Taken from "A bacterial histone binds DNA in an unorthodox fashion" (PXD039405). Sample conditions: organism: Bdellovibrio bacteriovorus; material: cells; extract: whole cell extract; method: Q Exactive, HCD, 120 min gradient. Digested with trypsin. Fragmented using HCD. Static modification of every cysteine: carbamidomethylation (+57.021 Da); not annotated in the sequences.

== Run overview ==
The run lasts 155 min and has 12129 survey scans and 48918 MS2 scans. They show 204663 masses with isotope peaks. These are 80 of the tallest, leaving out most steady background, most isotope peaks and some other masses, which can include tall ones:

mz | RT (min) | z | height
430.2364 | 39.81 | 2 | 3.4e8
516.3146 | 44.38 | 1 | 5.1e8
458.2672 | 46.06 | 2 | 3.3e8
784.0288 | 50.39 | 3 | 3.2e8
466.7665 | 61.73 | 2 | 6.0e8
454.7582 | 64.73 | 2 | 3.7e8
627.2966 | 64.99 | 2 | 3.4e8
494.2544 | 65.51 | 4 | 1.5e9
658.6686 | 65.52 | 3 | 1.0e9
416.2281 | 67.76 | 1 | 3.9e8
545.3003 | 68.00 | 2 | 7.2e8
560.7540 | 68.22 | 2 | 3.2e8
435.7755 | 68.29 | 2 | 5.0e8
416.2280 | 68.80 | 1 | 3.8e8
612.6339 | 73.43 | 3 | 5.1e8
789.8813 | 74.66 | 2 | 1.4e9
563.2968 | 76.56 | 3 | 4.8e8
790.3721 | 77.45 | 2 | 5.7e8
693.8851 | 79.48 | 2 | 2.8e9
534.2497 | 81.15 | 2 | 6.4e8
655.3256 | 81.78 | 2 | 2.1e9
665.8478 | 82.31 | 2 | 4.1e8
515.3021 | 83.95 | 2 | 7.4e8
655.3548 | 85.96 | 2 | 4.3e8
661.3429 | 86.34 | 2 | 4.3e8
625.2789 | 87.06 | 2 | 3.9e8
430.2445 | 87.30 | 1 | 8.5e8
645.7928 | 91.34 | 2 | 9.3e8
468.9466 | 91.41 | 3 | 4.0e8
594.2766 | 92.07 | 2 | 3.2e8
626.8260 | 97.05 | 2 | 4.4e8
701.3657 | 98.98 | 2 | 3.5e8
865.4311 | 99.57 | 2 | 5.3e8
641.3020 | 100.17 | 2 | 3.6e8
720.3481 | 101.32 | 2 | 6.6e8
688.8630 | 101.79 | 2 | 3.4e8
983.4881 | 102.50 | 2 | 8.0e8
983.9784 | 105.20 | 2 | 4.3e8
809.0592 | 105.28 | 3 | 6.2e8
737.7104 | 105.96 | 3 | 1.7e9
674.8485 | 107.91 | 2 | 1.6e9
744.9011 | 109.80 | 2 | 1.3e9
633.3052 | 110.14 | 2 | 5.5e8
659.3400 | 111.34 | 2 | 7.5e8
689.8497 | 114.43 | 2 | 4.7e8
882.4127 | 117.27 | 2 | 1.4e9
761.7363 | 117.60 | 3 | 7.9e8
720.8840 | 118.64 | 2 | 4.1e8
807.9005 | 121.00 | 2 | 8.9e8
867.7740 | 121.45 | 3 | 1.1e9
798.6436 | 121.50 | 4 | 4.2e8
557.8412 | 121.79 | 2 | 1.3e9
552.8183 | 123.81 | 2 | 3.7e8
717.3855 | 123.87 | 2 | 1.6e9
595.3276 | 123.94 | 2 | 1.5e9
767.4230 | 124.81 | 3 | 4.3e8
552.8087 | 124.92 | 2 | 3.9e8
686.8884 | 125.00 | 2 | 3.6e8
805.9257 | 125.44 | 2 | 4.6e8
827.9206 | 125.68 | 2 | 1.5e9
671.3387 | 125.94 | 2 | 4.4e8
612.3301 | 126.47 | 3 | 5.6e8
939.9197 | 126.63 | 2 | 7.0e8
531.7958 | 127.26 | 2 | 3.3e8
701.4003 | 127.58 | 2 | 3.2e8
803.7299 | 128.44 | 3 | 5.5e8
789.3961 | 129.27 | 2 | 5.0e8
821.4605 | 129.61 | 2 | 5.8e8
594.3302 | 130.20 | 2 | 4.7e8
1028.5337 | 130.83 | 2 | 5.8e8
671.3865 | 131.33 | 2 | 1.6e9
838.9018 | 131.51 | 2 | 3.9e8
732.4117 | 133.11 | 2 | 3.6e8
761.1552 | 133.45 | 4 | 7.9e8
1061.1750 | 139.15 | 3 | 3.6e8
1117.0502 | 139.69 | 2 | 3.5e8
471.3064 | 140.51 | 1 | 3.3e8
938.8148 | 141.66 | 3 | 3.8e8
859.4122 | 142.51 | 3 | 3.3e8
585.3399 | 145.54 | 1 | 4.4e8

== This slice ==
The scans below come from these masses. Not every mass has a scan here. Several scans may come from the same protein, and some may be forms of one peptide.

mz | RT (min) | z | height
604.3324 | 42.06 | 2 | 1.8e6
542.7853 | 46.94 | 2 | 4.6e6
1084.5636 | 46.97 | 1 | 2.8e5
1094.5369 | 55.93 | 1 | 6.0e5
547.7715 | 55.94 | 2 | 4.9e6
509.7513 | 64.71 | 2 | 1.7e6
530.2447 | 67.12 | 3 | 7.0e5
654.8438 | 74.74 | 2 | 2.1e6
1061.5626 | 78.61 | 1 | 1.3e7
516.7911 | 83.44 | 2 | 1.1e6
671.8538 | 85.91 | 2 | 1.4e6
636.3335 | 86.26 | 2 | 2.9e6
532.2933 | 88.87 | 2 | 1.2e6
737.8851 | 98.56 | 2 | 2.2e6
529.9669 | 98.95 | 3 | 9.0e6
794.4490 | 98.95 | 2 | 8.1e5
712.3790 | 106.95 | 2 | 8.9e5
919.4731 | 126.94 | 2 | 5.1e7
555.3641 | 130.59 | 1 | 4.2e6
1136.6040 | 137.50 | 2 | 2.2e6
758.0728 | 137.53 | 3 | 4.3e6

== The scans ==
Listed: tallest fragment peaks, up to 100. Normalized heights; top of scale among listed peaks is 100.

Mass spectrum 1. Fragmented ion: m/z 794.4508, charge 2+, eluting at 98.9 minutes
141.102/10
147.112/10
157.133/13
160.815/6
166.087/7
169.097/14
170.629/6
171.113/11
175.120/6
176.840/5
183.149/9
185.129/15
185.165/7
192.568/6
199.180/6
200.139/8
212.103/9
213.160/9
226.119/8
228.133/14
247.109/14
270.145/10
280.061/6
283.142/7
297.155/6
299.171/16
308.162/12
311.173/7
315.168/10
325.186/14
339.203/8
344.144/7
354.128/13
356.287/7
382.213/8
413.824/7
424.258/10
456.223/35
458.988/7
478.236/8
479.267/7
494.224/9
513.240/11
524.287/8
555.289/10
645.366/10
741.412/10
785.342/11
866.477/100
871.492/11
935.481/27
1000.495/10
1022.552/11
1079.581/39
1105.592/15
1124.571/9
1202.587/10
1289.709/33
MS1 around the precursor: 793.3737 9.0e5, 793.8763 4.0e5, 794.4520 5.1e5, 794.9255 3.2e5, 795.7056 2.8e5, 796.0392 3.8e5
Identified fragments: 147.11 y1, 157.13 a2, 185.13 b2, 228.13 LGG internal, 299.17 b3, 311.17 GGVP internal, 325.19 INP internal, 424.26 PLGGV internal, 456.22 y4, 555.29 y5, 645.37 y13²⁺, 866.48 y8, 1022.55 y10, 1079.58 y11, 1289.71 y13
Proposed peptide: AINPLGGVPTLVHDGK
Est. probability: 90%
Protein: Maleylacetoacetate isomerase / glutathione S-transferase (maiA, Q6MR10)

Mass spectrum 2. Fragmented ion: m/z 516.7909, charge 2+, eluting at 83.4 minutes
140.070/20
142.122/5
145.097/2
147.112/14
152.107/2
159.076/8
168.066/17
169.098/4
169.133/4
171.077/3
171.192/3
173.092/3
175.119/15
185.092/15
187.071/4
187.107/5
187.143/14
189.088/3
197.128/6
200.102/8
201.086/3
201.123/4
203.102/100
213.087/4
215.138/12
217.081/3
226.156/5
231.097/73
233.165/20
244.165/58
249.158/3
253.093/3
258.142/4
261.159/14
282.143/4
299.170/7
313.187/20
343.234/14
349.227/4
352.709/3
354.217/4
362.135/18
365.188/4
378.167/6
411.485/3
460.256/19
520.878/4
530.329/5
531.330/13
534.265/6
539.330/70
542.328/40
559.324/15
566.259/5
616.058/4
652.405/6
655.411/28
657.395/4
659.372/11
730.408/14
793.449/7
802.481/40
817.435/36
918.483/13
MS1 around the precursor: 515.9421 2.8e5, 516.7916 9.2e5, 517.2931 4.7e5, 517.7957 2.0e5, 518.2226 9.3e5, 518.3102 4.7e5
Identified fragments: 147.11 y1, 169.13 VP-CO internal, 197.13 VP internal, 200.10 AQ internal, 203.10 a2, 213.09 b2-H2O, 226.16 y2-H2O, 231.10 b2, 233.17 FL-CO internal, 244.17 y2, 261.16 FL internal, 299.17 AQV internal, 313.19 LAQ internal, 343.23 y3, 378.17 b3, 460.26 FLAQ internal, 542.33 y5, 655.41 y6, 802.48 y7
Proposed peptide: TEFLAQVPK
Est. probability: 99%
Protein: Putative membrane protein (Bd2812, Q6MJG5)

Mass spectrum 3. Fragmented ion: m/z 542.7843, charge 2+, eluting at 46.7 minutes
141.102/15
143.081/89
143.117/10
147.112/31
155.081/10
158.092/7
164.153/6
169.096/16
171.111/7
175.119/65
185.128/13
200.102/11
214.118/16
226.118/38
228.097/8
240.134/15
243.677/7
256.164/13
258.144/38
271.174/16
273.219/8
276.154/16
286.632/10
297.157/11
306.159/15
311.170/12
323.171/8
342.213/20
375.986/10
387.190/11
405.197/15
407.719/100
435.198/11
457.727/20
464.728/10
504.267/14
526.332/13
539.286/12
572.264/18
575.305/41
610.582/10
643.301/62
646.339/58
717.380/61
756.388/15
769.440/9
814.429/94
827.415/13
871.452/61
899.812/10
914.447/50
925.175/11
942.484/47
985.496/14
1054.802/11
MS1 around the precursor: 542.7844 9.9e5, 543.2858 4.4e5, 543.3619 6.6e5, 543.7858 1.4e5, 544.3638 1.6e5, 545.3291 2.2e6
Identified fragments: 143.12 a2, 158.09 y1-NH3, 171.11 b2, 175.12 y1, 240.13 b3-H2O, 256.16 ALA internal, 258.14 b3, 306.16 y2, 311.17 b4-H2O, 435.20 y3, 457.73 y8²⁺, 572.26 y4, 643.30 y5, 756.39 y6, 827.42 y7, 914.45 y8, 985.50 y9
Proposed peptide: VASALAHEMR
Est. probability: 99%
Protein: histidine kinase (Bd3126, Q6MIM8)

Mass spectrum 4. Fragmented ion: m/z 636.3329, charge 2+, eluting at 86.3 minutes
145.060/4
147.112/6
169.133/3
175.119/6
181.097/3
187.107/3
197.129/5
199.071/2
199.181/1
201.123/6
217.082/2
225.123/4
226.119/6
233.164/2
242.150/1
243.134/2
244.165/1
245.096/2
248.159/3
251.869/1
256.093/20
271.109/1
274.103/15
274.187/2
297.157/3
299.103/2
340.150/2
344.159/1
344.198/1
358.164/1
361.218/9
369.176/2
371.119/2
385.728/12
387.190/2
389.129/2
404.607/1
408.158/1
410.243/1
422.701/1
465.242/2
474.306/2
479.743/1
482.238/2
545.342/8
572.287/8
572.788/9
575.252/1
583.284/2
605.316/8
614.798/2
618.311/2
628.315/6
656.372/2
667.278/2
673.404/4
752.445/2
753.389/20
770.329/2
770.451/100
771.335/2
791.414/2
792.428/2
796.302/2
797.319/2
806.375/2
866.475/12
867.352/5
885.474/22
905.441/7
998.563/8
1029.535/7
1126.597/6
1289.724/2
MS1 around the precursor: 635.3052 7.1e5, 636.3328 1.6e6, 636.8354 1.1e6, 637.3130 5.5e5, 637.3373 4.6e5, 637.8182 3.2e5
Identified fragments: 145.06 b2, 175.12 y1, 187.11 SV internal, 199.07 SE-H2O internal, 201.12 LS internal, 217.08 SE internal, 225.12 EL-H2O internal, 226.12 PQ internal, 243.13 EL internal, 256.09 b3-H2O, 274.10 b3, 274.19 y2, 297.16 PQA internal, 344.20 y3-NH3, 361.22 y3, 369.18 b4-H2O, 385.73 y7²⁺, 387.19 b4, 474.31 y4, 545.34 y5, 656.37 y6-NH3, 673.40 y6, 752.45 y7-H2O, 770.45 y7, 885.47 y8, 998.56 y9
Proposed peptide: GSELDPQALSVR
Est. probability: 99%
Protein: histidine kinase (Bd3126, Q6MIM8)

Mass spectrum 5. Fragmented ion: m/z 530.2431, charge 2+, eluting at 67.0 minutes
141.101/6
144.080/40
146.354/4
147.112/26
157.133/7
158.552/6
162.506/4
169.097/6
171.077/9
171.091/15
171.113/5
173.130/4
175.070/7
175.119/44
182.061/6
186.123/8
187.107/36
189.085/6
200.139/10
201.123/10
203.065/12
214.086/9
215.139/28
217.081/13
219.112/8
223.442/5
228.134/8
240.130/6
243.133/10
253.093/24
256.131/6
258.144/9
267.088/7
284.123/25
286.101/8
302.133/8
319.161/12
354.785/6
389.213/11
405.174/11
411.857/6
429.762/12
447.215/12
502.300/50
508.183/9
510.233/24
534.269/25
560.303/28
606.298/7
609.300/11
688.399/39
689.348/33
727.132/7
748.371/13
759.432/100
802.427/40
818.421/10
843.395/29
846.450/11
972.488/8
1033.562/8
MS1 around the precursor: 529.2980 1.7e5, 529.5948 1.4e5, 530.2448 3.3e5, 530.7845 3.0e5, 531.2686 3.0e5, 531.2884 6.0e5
Identified fragments: 175.12 y1, 189.09 a2, 217.08 b2, 286.10 b3-H2O, 510.23 y4, 609.30 y5, 843.40 y7
Proposed peptide: TDSFVYGDR
Est. probability: 60%
Protein: histidine kinase (Bd3126, Q6MIM8), if the peptide is right

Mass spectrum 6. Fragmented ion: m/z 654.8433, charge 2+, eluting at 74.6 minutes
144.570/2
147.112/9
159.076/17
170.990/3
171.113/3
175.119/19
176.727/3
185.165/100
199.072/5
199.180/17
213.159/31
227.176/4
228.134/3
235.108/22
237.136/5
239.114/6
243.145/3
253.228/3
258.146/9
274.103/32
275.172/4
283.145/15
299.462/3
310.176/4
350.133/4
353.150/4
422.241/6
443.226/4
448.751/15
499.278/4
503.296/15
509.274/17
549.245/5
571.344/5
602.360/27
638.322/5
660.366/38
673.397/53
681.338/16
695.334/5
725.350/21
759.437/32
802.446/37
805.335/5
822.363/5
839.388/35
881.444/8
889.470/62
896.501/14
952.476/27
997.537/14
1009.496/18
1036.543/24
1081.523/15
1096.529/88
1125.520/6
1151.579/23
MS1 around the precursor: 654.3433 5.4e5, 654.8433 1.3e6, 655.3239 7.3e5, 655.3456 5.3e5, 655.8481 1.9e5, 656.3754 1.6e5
Identified fragments: 147.11 y1, 185.17 a2, 213.16 b2, 258.15 y2-NH3, 275.17 y2, 422.24 y3, 509.27 y4, 638.32 y5, 725.35 y6, 822.36 y7-NH3, 839.39 y7, 952.48 y8, 1009.50 y9, 1096.53 y10
Proposed peptide: LVSGLNSESFQK
Est. probability: 99%
Protein: histidine kinase (Bd3126, Q6MIM8)
Likely interfering peptide: SADFSEAVQTVR, charge 2, m/z 655.32; its peaks: 159.08 b2, 175.12 y1, 274.10 b3, 503.30 y4, 602.36 y5, 673.40 y6, 802.45 y7, 889.47 y8, 1036.54 y9, 1151.58 y10

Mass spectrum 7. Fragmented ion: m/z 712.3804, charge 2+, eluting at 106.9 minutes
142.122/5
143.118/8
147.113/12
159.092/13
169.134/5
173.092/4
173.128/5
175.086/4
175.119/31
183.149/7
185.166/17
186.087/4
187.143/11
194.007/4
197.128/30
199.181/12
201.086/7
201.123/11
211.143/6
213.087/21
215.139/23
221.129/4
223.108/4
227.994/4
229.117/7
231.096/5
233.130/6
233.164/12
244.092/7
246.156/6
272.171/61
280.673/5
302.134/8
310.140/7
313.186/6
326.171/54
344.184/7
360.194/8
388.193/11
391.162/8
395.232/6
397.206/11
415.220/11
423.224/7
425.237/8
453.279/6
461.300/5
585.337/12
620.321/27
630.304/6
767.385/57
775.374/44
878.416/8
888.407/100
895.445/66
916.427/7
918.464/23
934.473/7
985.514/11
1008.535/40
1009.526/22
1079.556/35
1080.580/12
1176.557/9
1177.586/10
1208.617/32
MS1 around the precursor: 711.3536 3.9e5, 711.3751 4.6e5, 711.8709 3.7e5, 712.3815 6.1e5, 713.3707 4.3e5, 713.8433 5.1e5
Identified fragments: 173.09 EA-CO internal, 175.12 y1, 187.14 a2, 197.13 b2-H2O, 201.09 EA internal, 213.09 TE-H2O internal, 215.14 b2, 231.10 TE internal, 246.16 y2, 302.13 TEA internal, 313.19 ALQ internal, 326.17 b3-H2O, 344.18 b3, 397.21 b4-H2O, 415.22 b4, 620.32 y5, 767.39 y6, 878.42 y7-NH3, 895.45 y7, 1008.54 y8, 1079.56 y9, 1177.59 b10, 1208.62 y10
Proposed peptide: LTEALQFCTLAR at M+1
Est. probability: 90%
Protein: Nucleotide-utilizing enzyme (cinA, Q6MNP3)

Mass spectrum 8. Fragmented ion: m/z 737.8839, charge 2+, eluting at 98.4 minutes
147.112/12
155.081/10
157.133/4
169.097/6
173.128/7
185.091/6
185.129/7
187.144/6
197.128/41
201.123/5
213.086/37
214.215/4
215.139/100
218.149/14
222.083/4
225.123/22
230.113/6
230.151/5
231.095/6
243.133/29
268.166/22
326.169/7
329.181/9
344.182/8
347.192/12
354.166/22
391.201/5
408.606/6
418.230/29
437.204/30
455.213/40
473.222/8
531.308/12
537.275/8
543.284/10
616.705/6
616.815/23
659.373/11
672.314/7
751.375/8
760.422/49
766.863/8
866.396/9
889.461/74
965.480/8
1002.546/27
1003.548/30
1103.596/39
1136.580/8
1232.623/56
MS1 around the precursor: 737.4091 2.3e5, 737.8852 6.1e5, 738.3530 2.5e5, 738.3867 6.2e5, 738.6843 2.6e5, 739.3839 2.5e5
Identified fragments: 147.11 y1, 157.13 LA-CO internal, 185.13 LA internal, 201.12 y2-NH3, 213.09 ET-H2O internal, 215.14 a2, 218.15 y2, 225.12 b2-H2O, 230.11 TQ internal, 231.10 ET internal, 243.13 b2, 329.18 y3-H2O, 344.18 a3, 347.19 y3, 354.17 b3-H2O, 418.23 y4, 455.21 b4-H2O, 473.22 b4, 531.31 y5, 616.82 y11²⁺, 659.37 y6, 760.42 y7, 889.46 y8, 1002.55 y9, 1003.55 y9+i, 1103.60 y10, 1232.62 y11
Proposed peptide: EIETLETQLAEAK
Est. probability: 99%
Protein: histidine kinase (Bd3126, Q6MIM8)

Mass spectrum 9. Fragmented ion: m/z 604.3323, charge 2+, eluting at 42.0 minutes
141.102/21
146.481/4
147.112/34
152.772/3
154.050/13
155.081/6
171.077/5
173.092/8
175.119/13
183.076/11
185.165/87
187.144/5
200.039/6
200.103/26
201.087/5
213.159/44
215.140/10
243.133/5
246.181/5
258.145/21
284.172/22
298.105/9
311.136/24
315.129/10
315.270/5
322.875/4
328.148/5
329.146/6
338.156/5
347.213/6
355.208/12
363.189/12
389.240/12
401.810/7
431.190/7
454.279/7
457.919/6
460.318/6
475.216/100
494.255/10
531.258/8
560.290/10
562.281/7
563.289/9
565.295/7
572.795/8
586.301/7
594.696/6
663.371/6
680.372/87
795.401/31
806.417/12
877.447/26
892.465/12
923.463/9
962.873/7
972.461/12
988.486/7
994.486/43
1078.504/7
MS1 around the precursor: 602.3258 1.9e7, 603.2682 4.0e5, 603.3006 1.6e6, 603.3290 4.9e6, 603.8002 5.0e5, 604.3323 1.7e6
Identified fragments: 147.11 y1, 185.17 a2, 200.10 AQ internal, 213.16 b2, 284.17 y2, 315.13 AQD internal, 355.21 y3, 454.28 y4, 680.37 y6, 795.40 y7, 923.46 y8, 994.49 y9
Proposed peptide: VIAQDPEVAHK at M+1
Est. probability: 90%
Protein: histidine kinase (Bd3126, Q6MIM8)

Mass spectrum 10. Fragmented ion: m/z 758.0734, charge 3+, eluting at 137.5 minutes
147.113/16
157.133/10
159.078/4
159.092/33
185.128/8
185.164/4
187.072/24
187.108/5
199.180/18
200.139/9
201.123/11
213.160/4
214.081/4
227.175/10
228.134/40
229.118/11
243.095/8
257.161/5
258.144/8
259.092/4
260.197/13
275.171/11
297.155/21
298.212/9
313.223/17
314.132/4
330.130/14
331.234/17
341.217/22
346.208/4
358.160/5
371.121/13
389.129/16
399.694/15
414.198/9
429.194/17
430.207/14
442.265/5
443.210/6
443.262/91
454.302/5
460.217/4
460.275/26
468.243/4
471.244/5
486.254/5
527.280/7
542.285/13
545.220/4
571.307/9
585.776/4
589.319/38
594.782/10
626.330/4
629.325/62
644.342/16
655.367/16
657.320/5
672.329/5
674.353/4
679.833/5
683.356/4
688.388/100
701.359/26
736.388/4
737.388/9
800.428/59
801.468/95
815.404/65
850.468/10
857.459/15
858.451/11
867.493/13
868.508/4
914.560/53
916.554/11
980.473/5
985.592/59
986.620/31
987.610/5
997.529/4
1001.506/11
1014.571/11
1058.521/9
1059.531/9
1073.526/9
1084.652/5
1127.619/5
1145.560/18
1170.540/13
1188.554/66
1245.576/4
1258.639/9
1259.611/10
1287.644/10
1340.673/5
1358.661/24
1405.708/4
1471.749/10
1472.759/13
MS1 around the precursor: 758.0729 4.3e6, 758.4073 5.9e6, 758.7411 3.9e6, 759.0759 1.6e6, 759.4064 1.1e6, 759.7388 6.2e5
Identified fragments: 147.11 y1, 157.13 AL-CO internal, 159.08 GE-CO internal, 159.09 imm W, 185.13 AL internal, 185.16 IV-CO internal, 187.07 GE internal, 199.18 LI-CO internal, 201.12 VE-CO internal, 213.16 IV internal, 227.18 LI internal, 229.12 VE internal, 259.09 EE internal, 260.20 y2, 298.21 ALI internal, 313.22 y3-H2O, 330.13 EEA internal, 331.23 y3, 358.16 VEE internal, 389.13 GESD internal, 430.21 b3, 442.27 y4-H2O, 443.21 EEAL internal, 460.28 y4, 471.24 IVEE internal, 571.31 y5-H2O, 585.78 b11-H2O²⁺, 589.32 y5, 594.78 b11²⁺, 626.33 b5-H2O, 644.34 b5, 679.83 b13²⁺, 683.36 b6-H2O, 688.39 y6, 701.36 b6, 800.43 b7, 801.47 y7, 857.46 b8, 914.56 y8, 985.59 y9, 1073.53 b10, 1084.65 y10, 1170.54 b11-H2O, 1188.55 b11, 1358.66 b13, 1471.75 b14, 1472.76 b14+i
Proposed peptide: KWDTLGVGESDVALIVEEALK
Est. probability: 99%
Protein: Nucleotide-utilizing enzyme (cinA, Q6MNP3)

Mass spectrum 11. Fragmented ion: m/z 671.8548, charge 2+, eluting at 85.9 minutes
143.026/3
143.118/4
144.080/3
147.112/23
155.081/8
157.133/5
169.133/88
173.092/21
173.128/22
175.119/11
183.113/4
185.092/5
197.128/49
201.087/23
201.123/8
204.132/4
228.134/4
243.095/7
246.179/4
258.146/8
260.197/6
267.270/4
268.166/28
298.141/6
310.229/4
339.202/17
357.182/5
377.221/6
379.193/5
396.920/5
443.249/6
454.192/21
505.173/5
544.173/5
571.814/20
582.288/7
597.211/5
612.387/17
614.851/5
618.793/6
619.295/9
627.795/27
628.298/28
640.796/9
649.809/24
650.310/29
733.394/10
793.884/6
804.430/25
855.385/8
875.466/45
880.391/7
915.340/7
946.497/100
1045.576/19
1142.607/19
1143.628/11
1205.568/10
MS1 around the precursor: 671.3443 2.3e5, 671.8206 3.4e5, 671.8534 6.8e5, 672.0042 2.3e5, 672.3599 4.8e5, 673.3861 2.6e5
Identified fragments: 147.11 y1, 173.09 a2, 201.09 b2, 246.18 y2, 268.17 PVA internal, 298.14 b3, 339.20 PVAA internal, 377.22 y3, 379.19 b4-H2O, 571.81 y11²⁺, 733.39 y6, 804.43 y7, 875.47 y8, 946.50 y9, 1045.58 y10, 1142.61 y11
Proposed peptide: AEPVAAAEQVMVK
Est. probability: 99%
Protein: histidine kinase (Bd3126, Q6MIM8)

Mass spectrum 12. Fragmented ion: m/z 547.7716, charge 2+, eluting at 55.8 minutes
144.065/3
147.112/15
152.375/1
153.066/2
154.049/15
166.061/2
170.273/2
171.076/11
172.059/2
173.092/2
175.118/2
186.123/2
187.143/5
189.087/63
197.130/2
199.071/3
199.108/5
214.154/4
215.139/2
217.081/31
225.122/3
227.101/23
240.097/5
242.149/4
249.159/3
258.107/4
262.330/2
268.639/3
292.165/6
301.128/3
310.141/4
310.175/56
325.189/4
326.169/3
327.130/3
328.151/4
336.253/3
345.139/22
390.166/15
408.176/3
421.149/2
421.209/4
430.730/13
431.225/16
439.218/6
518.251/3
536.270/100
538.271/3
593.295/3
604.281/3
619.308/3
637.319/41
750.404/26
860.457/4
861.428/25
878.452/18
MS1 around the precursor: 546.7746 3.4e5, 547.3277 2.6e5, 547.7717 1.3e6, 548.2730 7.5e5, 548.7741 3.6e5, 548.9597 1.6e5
Identified fragments: 147.11 y1, 187.14 LT-CO internal, 189.09 a2, 197.13 LT-H2O internal, 199.07 b2-H2O, 199.11 TP internal, 214.15 QL-CO internal, 215.14 LT internal, 217.08 b2, 227.10 PE internal, 240.10 EQ-H2O internal, 242.15 QL internal, 258.11 EQ internal, 268.64 y4²⁺, 292.17 y2-H2O, 310.14 TPE-H2O internal, 310.18 y2, 327.13 b3-H2O, 328.15 TPE internal, 345.14 b3, 390.17 PEY internal, 421.21 y3-H2O, 430.73 y7-H2O²⁺, 431.23 y7-NH3²⁺, 439.22 y3, 536.27 y4, 619.31 y5-H2O, 637.32 y5, 750.40 y6, 860.46 y7-H2O, 861.43 y7-NH3, 878.45 y7
Proposed peptide: SEQLTPEYK
Est. probability: 99%
Protein: Maleylacetoacetate isomerase / glutathione S-transferase (maiA, Q6MR10)

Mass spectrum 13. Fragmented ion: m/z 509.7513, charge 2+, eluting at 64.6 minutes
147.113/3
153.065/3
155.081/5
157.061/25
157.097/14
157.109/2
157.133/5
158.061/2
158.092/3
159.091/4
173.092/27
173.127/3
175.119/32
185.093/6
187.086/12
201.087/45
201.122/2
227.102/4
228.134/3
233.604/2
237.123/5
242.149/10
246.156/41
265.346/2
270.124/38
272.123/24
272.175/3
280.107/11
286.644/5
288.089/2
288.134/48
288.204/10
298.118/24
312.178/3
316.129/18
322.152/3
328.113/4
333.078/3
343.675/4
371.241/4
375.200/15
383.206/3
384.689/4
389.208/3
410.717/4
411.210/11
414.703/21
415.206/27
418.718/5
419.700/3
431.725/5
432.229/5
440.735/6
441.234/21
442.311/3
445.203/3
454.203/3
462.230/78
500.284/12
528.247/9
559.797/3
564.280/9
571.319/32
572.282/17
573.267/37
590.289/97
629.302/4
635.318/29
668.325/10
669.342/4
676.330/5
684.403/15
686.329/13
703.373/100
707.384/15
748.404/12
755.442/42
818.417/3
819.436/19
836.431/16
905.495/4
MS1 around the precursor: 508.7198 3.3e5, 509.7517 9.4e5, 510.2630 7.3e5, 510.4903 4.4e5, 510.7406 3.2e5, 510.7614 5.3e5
Identified fragments: 157.11 y1-H2O, 158.09 y1-NH3, 159.09 imm W, 175.12 y1, 242.15 LQ internal, 246.16 y2, 286.64 y5-H2O²⁺, 288.13 a2, 298.12 b2-H2O, 316.13 b2, 343.68 y6-NH3²⁺, 375.20 y3, 445.20 y4-NH3, 462.23 y4, 572.28 y5-H2O, 573.27 y5-NH3, 590.29 y5, 703.37 y6
Proposed peptide: EWLQSEAR
Est. probability: 99%
Protein: Nucleotide-utilizing enzyme (cinA, Q6MNP3)
Likely interfering peptide: AEALAEIM(+15.99)R, charge 2, m/z 510.26; its peaks: 201.09 b2, 272.12 b3, 322.15 y2, 564.28 y4, 635.32 y5, 748.40 y6, 819.44 y7

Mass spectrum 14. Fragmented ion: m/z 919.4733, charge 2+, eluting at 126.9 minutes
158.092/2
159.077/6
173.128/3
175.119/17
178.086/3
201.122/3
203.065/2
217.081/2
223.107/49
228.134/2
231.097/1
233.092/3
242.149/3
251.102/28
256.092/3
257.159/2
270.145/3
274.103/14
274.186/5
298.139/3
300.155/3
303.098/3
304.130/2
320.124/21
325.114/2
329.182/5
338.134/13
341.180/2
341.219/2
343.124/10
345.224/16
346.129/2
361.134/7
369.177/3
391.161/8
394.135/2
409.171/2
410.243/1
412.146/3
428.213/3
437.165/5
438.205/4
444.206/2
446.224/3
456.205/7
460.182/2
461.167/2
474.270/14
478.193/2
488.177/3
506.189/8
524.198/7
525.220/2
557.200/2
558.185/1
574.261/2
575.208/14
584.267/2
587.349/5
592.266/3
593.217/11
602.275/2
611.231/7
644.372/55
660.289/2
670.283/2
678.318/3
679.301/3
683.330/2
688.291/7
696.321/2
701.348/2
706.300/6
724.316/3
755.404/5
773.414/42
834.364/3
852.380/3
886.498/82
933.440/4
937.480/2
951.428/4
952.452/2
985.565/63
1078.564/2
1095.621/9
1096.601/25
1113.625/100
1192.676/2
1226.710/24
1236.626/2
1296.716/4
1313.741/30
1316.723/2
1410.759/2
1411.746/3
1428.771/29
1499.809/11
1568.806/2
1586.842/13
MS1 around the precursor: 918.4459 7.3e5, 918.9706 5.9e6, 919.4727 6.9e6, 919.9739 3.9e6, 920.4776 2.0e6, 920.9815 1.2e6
Identified fragments: no ion series assigned
Proposed peptide: unknown

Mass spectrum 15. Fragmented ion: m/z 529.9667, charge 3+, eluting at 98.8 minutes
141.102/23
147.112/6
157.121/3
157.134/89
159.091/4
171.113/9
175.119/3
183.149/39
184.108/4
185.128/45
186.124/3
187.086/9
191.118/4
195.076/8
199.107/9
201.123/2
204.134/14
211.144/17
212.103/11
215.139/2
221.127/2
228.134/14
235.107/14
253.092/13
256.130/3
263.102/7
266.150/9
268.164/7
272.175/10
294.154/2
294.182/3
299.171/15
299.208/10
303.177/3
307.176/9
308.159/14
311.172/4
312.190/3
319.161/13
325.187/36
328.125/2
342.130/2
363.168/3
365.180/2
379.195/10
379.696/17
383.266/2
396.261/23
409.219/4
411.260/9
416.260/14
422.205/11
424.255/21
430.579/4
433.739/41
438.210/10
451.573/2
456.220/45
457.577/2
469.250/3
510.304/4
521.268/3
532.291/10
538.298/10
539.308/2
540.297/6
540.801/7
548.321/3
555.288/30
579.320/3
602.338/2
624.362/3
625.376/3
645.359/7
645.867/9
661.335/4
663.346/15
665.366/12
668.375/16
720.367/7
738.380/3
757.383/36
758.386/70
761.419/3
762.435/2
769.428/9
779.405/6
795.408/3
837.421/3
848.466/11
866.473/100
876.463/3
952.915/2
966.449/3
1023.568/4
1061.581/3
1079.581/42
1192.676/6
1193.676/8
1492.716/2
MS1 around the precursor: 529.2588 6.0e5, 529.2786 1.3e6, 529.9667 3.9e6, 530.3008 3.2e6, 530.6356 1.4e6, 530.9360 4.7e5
Same neutral mass as scan 1, in a different charge state and at about the same time. The peaks in common include that scan's b2, b3, y1, y4, y5, y8, y11 and y13²⁺.
Identified fragments: 147.11 y1, 157.13 a2, 171.11 LG internal, 183.15 PL-CO internal, 184.11 NP-CO internal, 185.13 b2, 186.12 y2-H2O, 199.11 PT internal, 204.13 y2, 211.14 PL internal, 212.10 NP internal, 215.14 TL internal, 228.13 IN internal, 253.09 HD internal, 268.16 PLG internal, 294.18 PTL-H2O internal, 299.17 b3, 311.17 GGVP internal, 312.19 PTL internal, 319.16 y3, 325.19 INP internal, 379.20 b4-NH3, 411.26 VPTL internal, 424.26 PLGGV internal, 430.58 y13³⁺, 433.74 y8²⁺, 438.21 y4-H2O, 456.22 y4, 540.30 y11²⁺, 540.80 y11²⁺+i, 548.32 b6-H2O, 555.29 y5, 645.36 y13²⁺, 663.35 PTLVHD internal, 668.38 y6, 848.47 y8-H2O, 866.47 y8, 1061.58 y11-H2O, 1079.58 y11, 1192.68 y12, 1193.68 y12+i
Proposed peptide: AINPLGGVPTLVHDGK
Est. probability: 99%
Protein: Maleylacetoacetate isomerase / glutathione S-transferase (maiA, Q6MR10)

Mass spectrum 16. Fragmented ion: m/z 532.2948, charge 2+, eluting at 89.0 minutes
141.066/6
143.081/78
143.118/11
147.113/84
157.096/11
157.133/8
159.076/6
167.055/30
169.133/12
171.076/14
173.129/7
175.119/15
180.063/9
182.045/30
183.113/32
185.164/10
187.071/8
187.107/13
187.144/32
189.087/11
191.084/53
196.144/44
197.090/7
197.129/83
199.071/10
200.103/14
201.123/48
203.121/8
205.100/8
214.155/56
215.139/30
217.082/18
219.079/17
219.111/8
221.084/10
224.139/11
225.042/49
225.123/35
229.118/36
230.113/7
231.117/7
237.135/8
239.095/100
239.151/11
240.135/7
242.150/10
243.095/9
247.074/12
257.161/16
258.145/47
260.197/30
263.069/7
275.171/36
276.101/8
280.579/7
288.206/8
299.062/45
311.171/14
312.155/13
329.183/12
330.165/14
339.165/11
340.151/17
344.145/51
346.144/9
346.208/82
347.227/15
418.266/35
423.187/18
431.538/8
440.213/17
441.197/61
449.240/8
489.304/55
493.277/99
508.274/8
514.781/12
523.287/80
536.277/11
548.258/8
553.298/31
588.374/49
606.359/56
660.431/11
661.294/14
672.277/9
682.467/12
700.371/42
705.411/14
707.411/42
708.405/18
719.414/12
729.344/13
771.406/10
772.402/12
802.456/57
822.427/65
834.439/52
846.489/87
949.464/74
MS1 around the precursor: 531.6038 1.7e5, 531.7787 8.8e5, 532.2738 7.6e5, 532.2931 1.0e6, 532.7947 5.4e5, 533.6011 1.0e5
Identified fragments: 147.11 y1, 214.16 a2, 224.14 b2-H2O, 225.12 b2-NH3, 242.15 b2, 257.16 y2-H2O, 258.15 y2-NH3, 275.17 y2, 312.16 LDT-H2O internal, 329.18 a3, 330.17 LDT internal, 339.17 b3-H2O, 340.15 b3-NH3, 346.21 y3, 440.21 b4-H2O, 441.20 b4-NH3, 493.28 y4, 523.29 parent-H2O²⁺, 553.30 b5-H2O, 606.36 y5, 700.37 b6-H2O, 707.41 y6, 771.41 b7-H2O, 822.43 y7
Proposed peptide: QLDTLFAQK
Est. probability: 99%
Protein: histidine kinase (Bd3126, Q6MIM8)

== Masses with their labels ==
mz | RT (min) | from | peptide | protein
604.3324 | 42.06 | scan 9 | VIAQDPEVAHK at M+1 | histidine kinase (Q6MIM8)
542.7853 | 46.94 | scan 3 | VASALAHEMR | histidine kinase (Q6MIM8)
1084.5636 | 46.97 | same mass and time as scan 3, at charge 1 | VASALAHEMR | histidine kinase (Q6MIM8)
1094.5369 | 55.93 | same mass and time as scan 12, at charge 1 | SEQLTPEYK | maiA
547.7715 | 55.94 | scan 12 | SEQLTPEYK | maiA
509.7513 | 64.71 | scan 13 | EWLQSEAR | cinA
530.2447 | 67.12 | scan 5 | TDSFVYGDR (uncertain) | histidine kinase (Q6MIM8), if the peptide is right
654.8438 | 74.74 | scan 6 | LVSGLNSESFQK | histidine kinase (Q6MIM8)
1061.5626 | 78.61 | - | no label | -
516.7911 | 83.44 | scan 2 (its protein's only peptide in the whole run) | TEFLAQVPK | Putative membrane protein (Q6MJG5) (rests on one peptide)
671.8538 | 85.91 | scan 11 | AEPVAAAEQVMVK | histidine kinase (Q6MIM8)
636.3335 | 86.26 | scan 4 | GSELDPQALSVR | histidine kinase (Q6MIM8)
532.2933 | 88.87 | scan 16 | QLDTLFAQK | histidine kinase (Q6MIM8)
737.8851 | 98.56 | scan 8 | EIETLETQLAEAK | histidine kinase (Q6MIM8)
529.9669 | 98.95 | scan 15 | AINPLGGVPTLVHDGK | maiA
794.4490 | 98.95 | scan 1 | AINPLGGVPTLVHDGK | maiA
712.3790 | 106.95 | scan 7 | LTEALQFCTLAR at M+1 | cinA
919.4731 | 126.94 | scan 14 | no label | -
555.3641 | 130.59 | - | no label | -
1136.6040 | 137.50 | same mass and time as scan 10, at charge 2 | KWDTLGVGESDVALIVEEALK | cinA
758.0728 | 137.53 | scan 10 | KWDTLGVGESDVALIVEEALK | cinA

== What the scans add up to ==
- Scans 1, 12 and 15: 2 peptides of Maleylacetoacetate isomerase / glutathione S-transferase (maiA, Q6MR10). These scans cover residues 47-71 of its 226 residues.
- Scans 3, 4, 6, 8, 9, 11 and 16: 7 peptides of histidine kinase (Bd3126, Q6MIM8). These scans cover residues 61-72, 93-104, 291-303, 315-325, 334-343, 412-420 and 621-633 of its 750 residues. Scan 5 may belong here too.
- Scans 7, 10 and 13: 3 peptides of Nucleotide-utilizing enzyme (cinA, Q6MNP3). These scans cover residues 49-56, 65-85 and 121-132 of its 249 residues.